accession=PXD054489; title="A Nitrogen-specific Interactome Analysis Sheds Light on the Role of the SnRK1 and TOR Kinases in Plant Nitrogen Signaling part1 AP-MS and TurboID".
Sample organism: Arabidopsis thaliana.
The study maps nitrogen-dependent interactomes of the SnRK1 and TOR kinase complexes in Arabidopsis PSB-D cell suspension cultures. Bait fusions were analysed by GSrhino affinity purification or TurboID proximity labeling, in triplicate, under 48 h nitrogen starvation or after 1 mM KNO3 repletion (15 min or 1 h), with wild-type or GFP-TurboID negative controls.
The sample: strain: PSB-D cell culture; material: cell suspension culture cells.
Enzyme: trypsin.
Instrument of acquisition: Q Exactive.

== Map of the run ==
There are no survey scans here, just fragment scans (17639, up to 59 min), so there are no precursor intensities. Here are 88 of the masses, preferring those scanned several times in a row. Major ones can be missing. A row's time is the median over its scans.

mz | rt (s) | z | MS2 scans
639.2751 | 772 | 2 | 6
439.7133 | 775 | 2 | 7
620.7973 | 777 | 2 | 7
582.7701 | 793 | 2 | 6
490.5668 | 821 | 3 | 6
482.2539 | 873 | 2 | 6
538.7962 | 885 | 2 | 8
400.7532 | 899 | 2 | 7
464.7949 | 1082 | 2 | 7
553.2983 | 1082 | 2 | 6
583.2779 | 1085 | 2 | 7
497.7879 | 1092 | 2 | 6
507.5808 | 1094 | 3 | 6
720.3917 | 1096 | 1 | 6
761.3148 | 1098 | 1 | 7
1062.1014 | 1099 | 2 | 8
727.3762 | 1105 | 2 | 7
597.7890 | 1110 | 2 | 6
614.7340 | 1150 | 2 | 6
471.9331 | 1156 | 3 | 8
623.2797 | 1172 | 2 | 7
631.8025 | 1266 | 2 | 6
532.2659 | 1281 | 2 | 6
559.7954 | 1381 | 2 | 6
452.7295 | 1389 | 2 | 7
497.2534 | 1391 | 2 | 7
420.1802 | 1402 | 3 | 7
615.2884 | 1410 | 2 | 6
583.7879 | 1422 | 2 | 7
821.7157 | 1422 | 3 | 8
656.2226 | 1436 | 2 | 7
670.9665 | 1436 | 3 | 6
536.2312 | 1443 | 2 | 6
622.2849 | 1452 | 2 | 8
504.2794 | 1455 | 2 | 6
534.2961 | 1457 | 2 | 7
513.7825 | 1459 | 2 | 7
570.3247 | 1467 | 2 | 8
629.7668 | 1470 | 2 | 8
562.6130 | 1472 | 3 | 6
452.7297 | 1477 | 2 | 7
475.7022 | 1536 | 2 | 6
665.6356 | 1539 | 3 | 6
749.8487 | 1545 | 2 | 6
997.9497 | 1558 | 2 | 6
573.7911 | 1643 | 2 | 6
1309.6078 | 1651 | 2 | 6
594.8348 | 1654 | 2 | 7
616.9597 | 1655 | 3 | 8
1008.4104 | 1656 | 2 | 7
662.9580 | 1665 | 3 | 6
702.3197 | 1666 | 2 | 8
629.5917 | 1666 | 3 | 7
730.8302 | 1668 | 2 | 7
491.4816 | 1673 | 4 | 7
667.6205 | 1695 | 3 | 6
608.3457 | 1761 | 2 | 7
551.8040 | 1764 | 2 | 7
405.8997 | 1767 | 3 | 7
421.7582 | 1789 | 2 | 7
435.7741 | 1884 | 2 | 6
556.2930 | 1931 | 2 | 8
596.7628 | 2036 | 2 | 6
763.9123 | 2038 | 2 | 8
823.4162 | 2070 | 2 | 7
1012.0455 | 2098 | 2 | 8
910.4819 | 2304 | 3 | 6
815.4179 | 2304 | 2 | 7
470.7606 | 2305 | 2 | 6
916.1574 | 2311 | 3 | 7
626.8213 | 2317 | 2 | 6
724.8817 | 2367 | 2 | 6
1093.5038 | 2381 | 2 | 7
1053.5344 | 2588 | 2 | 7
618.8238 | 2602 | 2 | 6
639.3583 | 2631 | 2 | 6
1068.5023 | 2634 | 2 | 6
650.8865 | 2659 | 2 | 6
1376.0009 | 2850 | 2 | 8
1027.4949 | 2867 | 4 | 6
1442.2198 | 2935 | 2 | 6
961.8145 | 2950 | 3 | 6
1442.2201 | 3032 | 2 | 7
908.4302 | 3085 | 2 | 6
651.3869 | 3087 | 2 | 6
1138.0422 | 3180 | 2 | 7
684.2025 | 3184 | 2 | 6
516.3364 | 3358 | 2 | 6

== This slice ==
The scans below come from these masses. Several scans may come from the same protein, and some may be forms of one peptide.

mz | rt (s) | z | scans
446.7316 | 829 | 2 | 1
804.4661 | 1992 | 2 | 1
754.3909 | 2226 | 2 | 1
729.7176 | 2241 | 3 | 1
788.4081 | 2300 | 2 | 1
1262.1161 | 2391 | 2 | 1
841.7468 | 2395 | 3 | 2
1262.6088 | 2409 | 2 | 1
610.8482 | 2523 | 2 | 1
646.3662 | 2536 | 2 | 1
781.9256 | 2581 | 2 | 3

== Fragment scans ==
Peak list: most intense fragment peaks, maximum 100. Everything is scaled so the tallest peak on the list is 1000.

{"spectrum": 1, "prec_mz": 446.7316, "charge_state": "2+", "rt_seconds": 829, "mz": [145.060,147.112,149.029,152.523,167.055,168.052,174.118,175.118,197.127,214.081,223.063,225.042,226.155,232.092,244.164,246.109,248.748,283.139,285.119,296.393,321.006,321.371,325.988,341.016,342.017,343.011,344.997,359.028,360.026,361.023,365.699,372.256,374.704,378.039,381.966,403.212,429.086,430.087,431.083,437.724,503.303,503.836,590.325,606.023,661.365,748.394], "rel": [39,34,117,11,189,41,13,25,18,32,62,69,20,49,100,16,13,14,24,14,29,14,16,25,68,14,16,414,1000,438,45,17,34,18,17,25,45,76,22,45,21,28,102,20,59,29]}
Candidate peptides:
1. SGSASMKPK: 99%
Protein: Methylcrotonoyl-CoA carboxylase subunit alpha, mitochondrial (MCCA, Q42523)
Peak labels: 145.060 -> b2 | 147.112 -> y1 | 214.081 -> b3-H2O | 226.155 -> y2-H2O | 232.092 -> b3 | 244.164 -> y2 | 285.119 -> b4-H2O | 365.699 -> y7-H2O++ | 372.256 -> y3 | 374.704 -> y7++ | 403.212 -> y8++ | 437.724 -> precursor-H2O++ | 503.303 -> y4 | 590.325 -> y5 | 661.365 -> y6 | 748.394 -> y7

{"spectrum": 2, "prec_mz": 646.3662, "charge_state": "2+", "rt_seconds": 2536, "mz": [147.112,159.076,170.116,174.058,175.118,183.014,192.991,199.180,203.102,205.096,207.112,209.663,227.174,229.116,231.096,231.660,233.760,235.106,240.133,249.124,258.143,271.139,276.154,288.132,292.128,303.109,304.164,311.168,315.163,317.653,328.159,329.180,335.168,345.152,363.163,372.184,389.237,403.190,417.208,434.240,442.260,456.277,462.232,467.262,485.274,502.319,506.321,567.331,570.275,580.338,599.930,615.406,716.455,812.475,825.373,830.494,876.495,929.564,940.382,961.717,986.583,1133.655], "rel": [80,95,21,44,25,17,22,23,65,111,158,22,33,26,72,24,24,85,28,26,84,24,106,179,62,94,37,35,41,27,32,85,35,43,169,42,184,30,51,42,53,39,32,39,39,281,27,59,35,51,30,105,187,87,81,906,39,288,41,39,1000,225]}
Candidate peptides:
1. ASFGVNTILLEK: 99%
Protein: Methylcrotonoyl-CoA carboxylase subunit alpha, mitochondrial (MCCA, Q42523)
Peak labels: 147.112 -> y1 | 159.076 -> b2 | 199.180 -> int IL-CO | 205.096 -> int FG | 207.112 -> int SF-CO | 227.174 -> int IL | 235.106 -> int SF | 258.143 -> y2-H2O | 271.139 -> int GVN | 276.154 -> y2 | 288.132 -> b3-H2O | 292.128 -> int SFG | 304.164 -> int FGV | 311.168 -> int NTI-H2O | 315.163 -> int VNT | 329.180 -> int NTI | 335.168 -> a4 | 345.152 -> b4-H2O | 363.163 -> b4 | 372.184 -> int GVNT | 389.237 -> y3 | 434.240 -> a5 | 442.260 -> int NTIL | 456.277 -> y8-H2O++ | 462.232 -> b5 | 485.274 -> y9-NH3++ | 502.319 -> y4 | 567.331 -> y10++ | 615.406 -> y5 | 716.455 -> y6 | 812.475 -> y7-H2O | 830.494 -> y7 | 929.564 -> y8 | 986.583 -> y9 | 1133.655 -> y10

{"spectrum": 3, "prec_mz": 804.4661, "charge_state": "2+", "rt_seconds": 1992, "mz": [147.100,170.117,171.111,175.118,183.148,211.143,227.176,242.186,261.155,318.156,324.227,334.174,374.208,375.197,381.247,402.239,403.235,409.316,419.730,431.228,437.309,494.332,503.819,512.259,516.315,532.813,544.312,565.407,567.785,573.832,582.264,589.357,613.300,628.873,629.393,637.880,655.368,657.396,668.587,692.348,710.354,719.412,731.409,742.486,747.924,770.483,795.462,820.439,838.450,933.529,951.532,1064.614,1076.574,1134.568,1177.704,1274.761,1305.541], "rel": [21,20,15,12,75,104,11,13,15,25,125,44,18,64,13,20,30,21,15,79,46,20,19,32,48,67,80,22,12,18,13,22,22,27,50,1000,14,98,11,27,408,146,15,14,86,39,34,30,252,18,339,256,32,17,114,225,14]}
Candidate peptides:
1. IGYPIIIKPTHGGGGK: 99%
Protein: Methylcrotonoyl-CoA carboxylase subunit alpha, mitochondrial (MCCA, Q42523)
Peak labels: 171.111 -> b2 | 183.148 -> int PI-CO | 211.143 -> int PI | 227.176 -> int II | 242.186 -> int IK | 261.155 -> y3 | 324.227 -> int PII | 334.174 -> b3 | 374.208 -> int YPI | 375.197 -> y5 | 403.235 -> a4 | 419.730 -> y9++ | 431.228 -> b4 | 437.309 -> int PIII | 512.259 -> y6 | 516.315 -> a5 | 532.813 -> y11++ | 544.312 -> b5 | 565.407 -> int PIIIK | 589.357 -> y12++ | 613.300 -> y7 | 628.873 -> y13-H2O++ | 637.880 -> y13++ | 657.396 -> b6 | 692.348 -> y8-H2O | 710.354 -> y8 | 719.412 -> y14++ | 731.409 -> b15++ | 742.486 -> a7 | 747.924 -> y15++ | 770.483 -> b7 | 795.462 -> precursor-H2O++ | 820.439 -> y9-H2O | 838.450 -> y9 | 933.529 -> y10-H2O | 951.532 -> y10 | 1064.614 -> y11 | 1177.704 -> y12 | 1274.761 -> y13

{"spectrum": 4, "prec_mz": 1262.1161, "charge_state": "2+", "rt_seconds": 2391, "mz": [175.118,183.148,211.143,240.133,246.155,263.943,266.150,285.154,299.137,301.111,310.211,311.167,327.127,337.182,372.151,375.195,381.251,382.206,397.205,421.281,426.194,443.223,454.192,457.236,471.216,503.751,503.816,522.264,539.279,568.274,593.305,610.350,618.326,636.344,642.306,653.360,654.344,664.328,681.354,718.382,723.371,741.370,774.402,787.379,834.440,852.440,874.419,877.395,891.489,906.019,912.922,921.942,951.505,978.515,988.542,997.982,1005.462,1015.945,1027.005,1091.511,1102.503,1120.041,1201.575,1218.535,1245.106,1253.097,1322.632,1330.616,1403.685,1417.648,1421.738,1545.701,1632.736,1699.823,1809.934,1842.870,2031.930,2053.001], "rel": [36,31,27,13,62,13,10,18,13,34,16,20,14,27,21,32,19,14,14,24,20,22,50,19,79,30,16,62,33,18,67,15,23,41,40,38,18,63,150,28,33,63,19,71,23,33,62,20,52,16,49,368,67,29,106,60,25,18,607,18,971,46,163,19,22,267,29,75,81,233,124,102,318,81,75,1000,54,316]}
Candidate peptides:
1. VANGEPLPLSQSEVPMSGHAFEAR: 99%
Protein: Methylcrotonoyl-CoA carboxylase subunit alpha, mitochondrial (MCCA, Q42523)
Peak labels: 175.118 -> y1 | 183.148 -> int PL-CO | 211.143 -> int PL | 246.155 -> y2 | 285.154 -> b3 | 301.111 -> int NGE | 372.151 -> int ANGE | 375.195 -> y3 | 397.205 -> int GEPL | 421.281 -> int PLPL | 443.223 -> a5 | 454.192 -> b5-NH3 | 471.216 -> b5 | 522.264 -> y4 | 568.274 -> b6 | 593.305 -> y5 | 642.306 -> int PLSQSE | 653.360 -> a7 | 664.328 -> b7-NH3 | 681.354 -> b7 | 787.379 -> y7 | 874.419 -> y8 | 891.489 -> b9 | 912.922 -> y17-H2O++ | 921.942 -> y17++ | 978.515 -> b10 | 1005.462 -> y9 | 1027.005 -> y19++ | 1102.503 -> y10 | 1120.041 -> y21++ | 1201.575 -> y11 | 1253.097 -> precursor-H2O++ | 1330.616 -> y12 | 1417.648 -> y13 | 1421.738 -> b14 | 1545.701 -> y14 | 1632.736 -> y15 | 1842.870 -> y17 | 2053.001 -> y19

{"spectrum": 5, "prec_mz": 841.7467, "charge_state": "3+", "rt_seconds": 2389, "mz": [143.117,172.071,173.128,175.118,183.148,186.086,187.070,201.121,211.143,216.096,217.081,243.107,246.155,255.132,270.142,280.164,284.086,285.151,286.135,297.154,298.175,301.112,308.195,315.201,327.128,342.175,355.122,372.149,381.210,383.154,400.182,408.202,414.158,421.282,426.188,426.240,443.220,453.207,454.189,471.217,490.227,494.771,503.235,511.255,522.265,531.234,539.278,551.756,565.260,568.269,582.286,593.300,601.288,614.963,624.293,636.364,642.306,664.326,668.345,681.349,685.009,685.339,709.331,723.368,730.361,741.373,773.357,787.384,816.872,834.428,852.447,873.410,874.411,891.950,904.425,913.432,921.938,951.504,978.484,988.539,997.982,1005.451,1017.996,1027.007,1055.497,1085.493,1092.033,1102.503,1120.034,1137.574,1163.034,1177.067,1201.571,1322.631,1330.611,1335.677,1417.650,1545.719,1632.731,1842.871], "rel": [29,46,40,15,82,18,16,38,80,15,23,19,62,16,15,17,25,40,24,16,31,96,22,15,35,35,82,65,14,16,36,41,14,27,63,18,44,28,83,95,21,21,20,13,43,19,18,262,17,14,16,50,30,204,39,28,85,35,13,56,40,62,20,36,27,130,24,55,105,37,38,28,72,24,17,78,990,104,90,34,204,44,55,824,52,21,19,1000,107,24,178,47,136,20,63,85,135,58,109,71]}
Same neutral mass as scan 4, at another charge and at about the same time. The peaks in common include that scan's y12, y13, y14, y15, y17, y17++, y19++ and y21++.
Candidate peptides:
1. VANGEPLPLSQSEVPMSGHAFEAR: 99%
Protein: Methylcrotonoyl-CoA carboxylase subunit alpha, mitochondrial (MCCA, Q42523)
Peak labels: 143.117 -> a2 | 172.071 -> int NG | 173.128 -> int LS-CO | 175.118 -> y1 | 183.148 -> int PL-CO | 186.086 -> int AN | 187.070 -> int GE | 201.121 -> int LS | 211.143 -> int PL | 216.096 -> int SQ | 217.081 -> int SE | 243.107 -> int ANG | 246.155 -> y2 | 280.164 -> int PLS-H2O | 285.151 -> b3 | 297.154 -> y5++ | 298.175 -> int PLS | 301.112 -> int NGE | 308.195 -> int PLP | 342.175 -> b4 | 372.149 -> int ANGE | 421.282 -> int PLPL | 443.220 -> a5 | 453.207 -> b5-H2O | 454.189 -> b5-NH3 | 471.217 -> b5 | 503.235 -> y9++ | 522.265 -> y4 | 551.756 -> y10++ | 568.269 -> b6 | 593.300 -> y5 | 601.288 -> y11++ | 636.364 -> int PLPLSQ | 642.306 -> int PLSQSE | 664.326 -> b7-NH3 | 681.349 -> b7 | 709.331 -> y13++ | 730.361 -> y6 | 773.357 -> y14++ | 787.384 -> y7 | 816.872 -> y15++ | 873.410 -> y16++ | 874.411 -> y8 | 913.432 -> y17-NH3++ | 921.938 -> y17++ | 978.484 -> y18++ | 1005.451 -> y9 | 1017.996 -> y19-H2O++ | 1027.007 -> y19++ | 1102.503 -> y10 | 1120.034 -> y21++ | 1177.067 -> y22++ | 1201.571 -> y11 | 1330.611 -> y12 | 1417.650 -> y13 | 1545.719 -> y14 | 1632.731 -> y15 | 1842.871 -> y17

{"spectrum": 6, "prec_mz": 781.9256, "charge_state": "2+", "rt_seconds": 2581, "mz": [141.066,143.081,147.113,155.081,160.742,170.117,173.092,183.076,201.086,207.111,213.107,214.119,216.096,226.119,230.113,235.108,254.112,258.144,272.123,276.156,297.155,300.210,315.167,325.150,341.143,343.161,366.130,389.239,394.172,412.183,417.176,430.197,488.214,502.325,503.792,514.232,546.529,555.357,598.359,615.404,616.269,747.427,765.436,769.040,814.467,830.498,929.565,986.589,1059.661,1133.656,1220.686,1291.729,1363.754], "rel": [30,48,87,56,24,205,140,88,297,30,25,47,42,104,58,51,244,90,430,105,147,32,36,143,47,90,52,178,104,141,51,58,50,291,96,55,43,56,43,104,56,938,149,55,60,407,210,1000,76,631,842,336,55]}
Against scan 2, the neutral mass is about 271.12 Da heavier. Recurring here: scan 2's y2, y3, y4, y5, y7, y8, y9 and y10. Shifted by that mass: that scan's b2 to 430.197 (b5 here).
Candidate peptides:
1. EAAASFGVNTILLEK: 99%
Protein: Methylcrotonoyl-CoA carboxylase subunit alpha, mitochondrial (MCCA, Q42523)
Peak labels: 143.081 -> int AA | 147.113 -> y1 | 173.092 -> a2 | 183.076 -> b2-H2O | 201.086 -> b2 | 207.111 -> int SF-CO | 214.119 -> int VN | 216.096 -> int NT | 230.113 -> int AAS | 235.108 -> int SF | 254.112 -> b3-H2O | 258.144 -> y2-H2O | 272.123 -> b3 | 276.156 -> y2 | 315.167 -> a4 | 325.150 -> b4-H2O | 343.161 -> b4 | 389.239 -> y3 | 412.183 -> b5-H2O | 430.197 -> b5 | 502.325 -> y4 | 615.404 -> y5 | 616.269 -> b7-H2O | 830.498 -> y7 | 929.565 -> y8 | 986.589 -> y9 | 1133.656 -> y10 | 1220.686 -> y11 | 1291.729 -> y12

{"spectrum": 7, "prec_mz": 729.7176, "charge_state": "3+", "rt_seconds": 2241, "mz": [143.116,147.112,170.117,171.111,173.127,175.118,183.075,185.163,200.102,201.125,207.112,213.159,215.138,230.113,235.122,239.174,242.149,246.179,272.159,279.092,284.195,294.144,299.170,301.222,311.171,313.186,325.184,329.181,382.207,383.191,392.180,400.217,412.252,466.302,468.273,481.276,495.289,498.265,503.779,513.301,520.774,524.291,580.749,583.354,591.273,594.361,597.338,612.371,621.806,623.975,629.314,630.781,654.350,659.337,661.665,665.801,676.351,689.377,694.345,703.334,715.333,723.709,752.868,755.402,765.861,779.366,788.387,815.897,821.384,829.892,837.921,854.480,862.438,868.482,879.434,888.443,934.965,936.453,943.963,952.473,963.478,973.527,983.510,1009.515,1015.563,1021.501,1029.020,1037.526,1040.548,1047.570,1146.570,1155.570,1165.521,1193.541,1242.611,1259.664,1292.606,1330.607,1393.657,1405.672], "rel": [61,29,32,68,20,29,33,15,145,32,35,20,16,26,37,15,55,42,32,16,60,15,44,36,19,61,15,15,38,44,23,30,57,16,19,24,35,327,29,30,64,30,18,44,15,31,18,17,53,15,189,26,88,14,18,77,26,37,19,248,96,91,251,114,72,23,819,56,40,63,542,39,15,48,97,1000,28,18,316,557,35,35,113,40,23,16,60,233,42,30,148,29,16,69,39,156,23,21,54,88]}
Candidate peptides:
1. LGIQTVAVYSDADRDSLHVK: 99%
Protein: Methylcrotonoyl-CoA carboxylase subunit alpha, mitochondrial (MCCA, Q42523)
Peak labels: 143.116 -> a2 | 147.112 -> y1 | 171.111 -> b2 | 230.113 -> int QT | 242.149 -> int IQ | 246.179 -> y2 | 272.159 -> int TVA | 284.195 -> b3 | 299.170 -> int GIQ | 311.171 -> int QTV-H2O | 329.181 -> int QTV | 400.217 -> int GIQT | 412.252 -> b4 | 495.289 -> b5-H2O | 513.301 -> b5 | 520.774 -> y9++ | 583.354 -> y5 | 594.361 -> b6-H2O | 612.371 -> b6 | 621.806 -> y11++ | 703.334 -> y12++ | 723.709 -> precursor-H2O+++ | 752.868 -> y13++ | 788.387 -> y14++ | 837.921 -> y15++ | 854.480 -> y7 | 879.434 -> y16-H2O++ | 888.443 -> y16++ | 943.963 -> y17-NH3++ | 952.473 -> y17++ | 1029.020 -> y19-NH3++ | 1037.526 -> y19++ | 1040.548 -> y9 | 1155.570 -> y10 | 1242.611 -> y11 | 1405.672 -> y12
Probable co-eluting peptide: AQLYDLTGVPPER (2+, m/z 729.88): 175.118 -> y1 | 200.102 -> b2 | 313.186 -> b3 | 498.265 -> y4 | 591.273 -> b5 | 654.350 -> y6 | 755.402 -> y7 | 868.482 -> y8 | 983.510 -> y9 | 1146.570 -> y10

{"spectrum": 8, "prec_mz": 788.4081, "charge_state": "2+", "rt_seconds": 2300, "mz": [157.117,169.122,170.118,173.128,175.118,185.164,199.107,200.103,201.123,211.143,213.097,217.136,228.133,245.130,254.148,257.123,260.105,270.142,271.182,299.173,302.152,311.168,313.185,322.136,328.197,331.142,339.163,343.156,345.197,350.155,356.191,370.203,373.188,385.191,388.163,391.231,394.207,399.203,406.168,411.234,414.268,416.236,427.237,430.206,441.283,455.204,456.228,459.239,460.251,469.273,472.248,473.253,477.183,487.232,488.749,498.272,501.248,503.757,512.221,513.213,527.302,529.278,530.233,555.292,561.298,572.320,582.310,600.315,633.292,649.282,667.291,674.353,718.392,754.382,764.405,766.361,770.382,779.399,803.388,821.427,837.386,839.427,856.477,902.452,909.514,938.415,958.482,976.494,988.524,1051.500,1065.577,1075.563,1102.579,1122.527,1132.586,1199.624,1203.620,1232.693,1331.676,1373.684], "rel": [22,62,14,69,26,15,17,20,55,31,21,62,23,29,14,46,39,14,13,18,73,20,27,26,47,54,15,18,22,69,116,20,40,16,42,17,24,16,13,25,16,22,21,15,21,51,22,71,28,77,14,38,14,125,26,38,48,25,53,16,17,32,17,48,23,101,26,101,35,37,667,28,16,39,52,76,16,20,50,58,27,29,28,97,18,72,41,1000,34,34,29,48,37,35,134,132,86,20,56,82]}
Candidate peptides:
1. IMGAAGVPLVPGYHGH: 99%
Protein: Methylcrotonoyl-CoA carboxylase subunit alpha, mitochondrial (MCCA, Q42523)
Peak labels: 200.103 -> int GAA | 211.143 -> int PL | 213.097 -> y2 | 217.136 -> a2 | 228.133 -> int AGV | 245.130 -> b2 | 254.148 -> int GVP | 257.123 -> int GAAG | 260.105 -> int MGA | 302.152 -> b3 | 331.142 -> int MGAA | 350.155 -> y3 | 373.188 -> b4 | 455.204 -> int PGYH | 473.253 -> a6 | 488.749 -> y9++ | 501.248 -> b6 | 512.221 -> int PGYHG | 513.213 -> y4 | 572.320 -> a7 | 582.310 -> b7-H2O | 600.315 -> b7 | 667.291 -> y6 | 766.361 -> y7 | 779.399 -> precursor-H2O++ | 909.514 -> b10 | 976.494 -> y9 | 1075.563 -> y10 | 1132.586 -> y11 | 1203.620 -> y12 | 1331.676 -> y14

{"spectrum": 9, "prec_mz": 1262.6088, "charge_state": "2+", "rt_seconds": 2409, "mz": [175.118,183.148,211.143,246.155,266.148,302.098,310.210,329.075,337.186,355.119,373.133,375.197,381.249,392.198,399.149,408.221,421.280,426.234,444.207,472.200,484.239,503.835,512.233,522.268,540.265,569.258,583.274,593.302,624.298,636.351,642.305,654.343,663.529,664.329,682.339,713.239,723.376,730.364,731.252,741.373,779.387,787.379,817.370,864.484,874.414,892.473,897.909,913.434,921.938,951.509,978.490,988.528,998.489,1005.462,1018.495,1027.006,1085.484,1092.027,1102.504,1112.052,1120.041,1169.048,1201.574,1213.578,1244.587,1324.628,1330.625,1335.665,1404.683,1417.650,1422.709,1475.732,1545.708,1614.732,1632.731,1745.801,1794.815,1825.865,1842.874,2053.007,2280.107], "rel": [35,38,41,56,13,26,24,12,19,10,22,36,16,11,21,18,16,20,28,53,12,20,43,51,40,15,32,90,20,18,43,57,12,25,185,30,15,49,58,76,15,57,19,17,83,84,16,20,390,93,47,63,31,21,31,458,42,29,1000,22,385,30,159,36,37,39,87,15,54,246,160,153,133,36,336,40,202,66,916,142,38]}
Compared with scan 5, this peptide measures about 0.98 Da heavier. Recurring here: that scan's y13, y14, y15, y17, y17++, y18++, y19++ and y21++. Moved by the same mass: that scan's b5 to 472.200, b6 to 569.258, b7 to 682.339.
Candidate peptides:
1. VAN(deam)GEPLPLSQSEVPMSGHAFEAR: 95%
Protein: Methylcrotonoyl-CoA carboxylase subunit alpha, mitochondrial (MCCA, Q42523)
Peak labels: 175.118 -> y1 | 183.148 -> int PL-CO | 211.143 -> int PL | 246.155 -> y2 | 302.098 -> int N(deam)GE | 373.133 -> int AN(deam)GE | 375.197 -> y3 | 399.149 -> int N(deam)GEP | 421.280 -> int PLPL | 426.234 -> int PLSQ | 444.207 -> a5 | 472.200 -> b5 | 522.268 -> y4 | 569.258 -> b6 | 593.302 -> y5 | 642.305 -> int PLSQSE | 654.343 -> a7 | 664.329 -> b7-H2O | 682.339 -> b7 | 730.364 -> y6 | 779.387 -> b8 | 787.379 -> y7 | 864.484 -> a9 | 874.414 -> y8 | 892.473 -> b9 | 913.434 -> y17-NH3++ | 921.938 -> y17++ | 978.490 -> y18++ | 1005.462 -> y9 | 1018.495 -> y19-NH3++ | 1027.006 -> y19++ | 1085.484 -> y10-NH3 | 1102.504 -> y10 | 1120.041 -> y21++ | 1169.048 -> y22-NH3++ | 1201.574 -> y11 | 1330.625 -> y12 | 1404.683 -> b14-H2O | 1417.650 -> y13 | 1422.709 -> b14 | 1545.708 -> y14 | 1614.732 -> y15-H2O | 1632.731 -> y15 | 1745.801 -> y16 | 1825.865 -> y17-NH3 | 1842.874 -> y17 | 2053.007 -> y19

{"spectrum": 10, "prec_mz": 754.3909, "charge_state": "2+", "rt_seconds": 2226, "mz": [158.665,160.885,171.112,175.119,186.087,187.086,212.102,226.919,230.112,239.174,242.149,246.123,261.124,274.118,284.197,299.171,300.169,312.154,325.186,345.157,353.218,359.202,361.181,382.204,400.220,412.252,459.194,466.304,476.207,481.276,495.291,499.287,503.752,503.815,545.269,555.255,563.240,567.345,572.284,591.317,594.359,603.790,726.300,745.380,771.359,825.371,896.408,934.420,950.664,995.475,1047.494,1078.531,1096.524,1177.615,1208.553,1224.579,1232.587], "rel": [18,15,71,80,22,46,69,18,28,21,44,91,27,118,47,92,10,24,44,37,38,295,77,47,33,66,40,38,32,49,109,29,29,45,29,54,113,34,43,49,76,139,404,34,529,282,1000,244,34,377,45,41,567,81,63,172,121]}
Compared with scan 7, this peptide measures about 679.36 Da lighter. The peaks in common include that scan's b2, b3 and b4. Moved by the same mass: scan 7's y7 to 175.119 (y1 here), y9 to 361.181 (y3 here), y10 to 476.207 (y4 here), y11 to 563.240 (y5 here), y12 to 726.300 (y6 here).
Candidate peptides:
1. LGIQTVAVYSDADR: 99%
Protein: Methylcrotonoyl-CoA carboxylase subunit alpha, mitochondrial (MCCA, Q42523)
Peak labels: 171.112 -> b2 | 175.119 -> y1 | 212.102 -> int QT-H2O | 230.112 -> int QT | 242.149 -> int IQ | 284.197 -> b3 | 299.171 -> int GIQ | 361.181 -> y3 | 400.220 -> int GIQT | 412.252 -> b4 | 476.207 -> y4 | 495.291 -> b5-H2O | 563.240 -> y5 | 594.359 -> b6-H2O | 603.790 -> y11-H2O++ | 726.300 -> y6 | 745.380 -> precursor-H2O++ | 825.371 -> y7 | 896.408 -> y8 | 995.475 -> y9 | 1096.524 -> y10 | 1224.579 -> y11

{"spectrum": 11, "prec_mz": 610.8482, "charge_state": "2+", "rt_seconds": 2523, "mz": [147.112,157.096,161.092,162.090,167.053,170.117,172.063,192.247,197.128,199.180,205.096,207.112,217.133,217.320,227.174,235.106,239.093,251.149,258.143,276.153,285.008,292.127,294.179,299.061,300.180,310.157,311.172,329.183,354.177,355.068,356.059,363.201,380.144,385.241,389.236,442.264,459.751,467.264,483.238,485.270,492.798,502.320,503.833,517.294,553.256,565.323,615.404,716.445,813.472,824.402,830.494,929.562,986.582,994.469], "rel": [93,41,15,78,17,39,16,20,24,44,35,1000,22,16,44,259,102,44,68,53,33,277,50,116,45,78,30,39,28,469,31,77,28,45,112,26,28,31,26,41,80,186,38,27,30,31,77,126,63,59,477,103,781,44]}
Compared with scan 2, this peptide measures about 71.04 Da lighter. The peaks in common include scan 2's y2, y3, y4, y5, y6, y7, y8 and y9. Shifted by that mass: scan 2's b4 to 292.127 (b3 here).
Candidate peptides:
1. SFGVNTILLEK: 99%
Protein: Methylcrotonoyl-CoA carboxylase subunit alpha, mitochondrial (MCCA, Q42523)
Peak labels: 147.112 -> y1 | 157.096 -> int GV | 199.180 -> int IL-CO | 205.096 -> int FG | 207.112 -> a2 | 227.174 -> int IL | 235.106 -> b2 | 258.143 -> y2-H2O | 276.153 -> y2 | 292.127 -> b3 | 311.172 -> int NTI-H2O | 329.183 -> int NTI | 389.236 -> y3 | 442.264 -> int NTIL | 502.320 -> y4 | 615.404 -> y5 | 716.445 -> y6 | 813.472 -> y7-NH3 | 830.494 -> y7 | 929.562 -> y8 | 986.582 -> y9

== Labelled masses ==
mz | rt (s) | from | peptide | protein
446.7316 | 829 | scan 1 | SGSASMKPK | MCCA
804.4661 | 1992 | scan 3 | IGYPIIIKPTHGGGGK | MCCA
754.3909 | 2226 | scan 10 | LGIQTVAVYSDADR | MCCA
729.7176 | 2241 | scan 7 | LGIQTVAVYSDADRDSLHVK | MCCA
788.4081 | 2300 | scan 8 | IMGAAGVPLVPGYHGH | MCCA
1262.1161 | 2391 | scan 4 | VANGEPLPLSQSEVPMSGHAFEAR | MCCA
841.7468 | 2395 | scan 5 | VANGEPLPLSQSEVPMSGHAFEAR | MCCA
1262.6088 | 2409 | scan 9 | VAN(deam)GEPLPLSQSEVPMSGHAFEAR | MCCA
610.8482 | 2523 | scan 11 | SFGVNTILLEK | MCCA
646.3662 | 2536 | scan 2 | ASFGVNTILLEK | MCCA
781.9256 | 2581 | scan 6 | EAAASFGVNTILLEK | MCCA

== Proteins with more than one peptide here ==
- Scans 1, 2, 3, 4, 5, 6, 7, 8, 9, 10 and 11: 9 peptides of Methylcrotonoyl-CoA carboxylase subunit alpha, mitochondrial (MCCA, Q42523). These scans cover residues 26-34, 60-79, 158-173, 187-202, 223-237 and 352-375 of its 734 residues.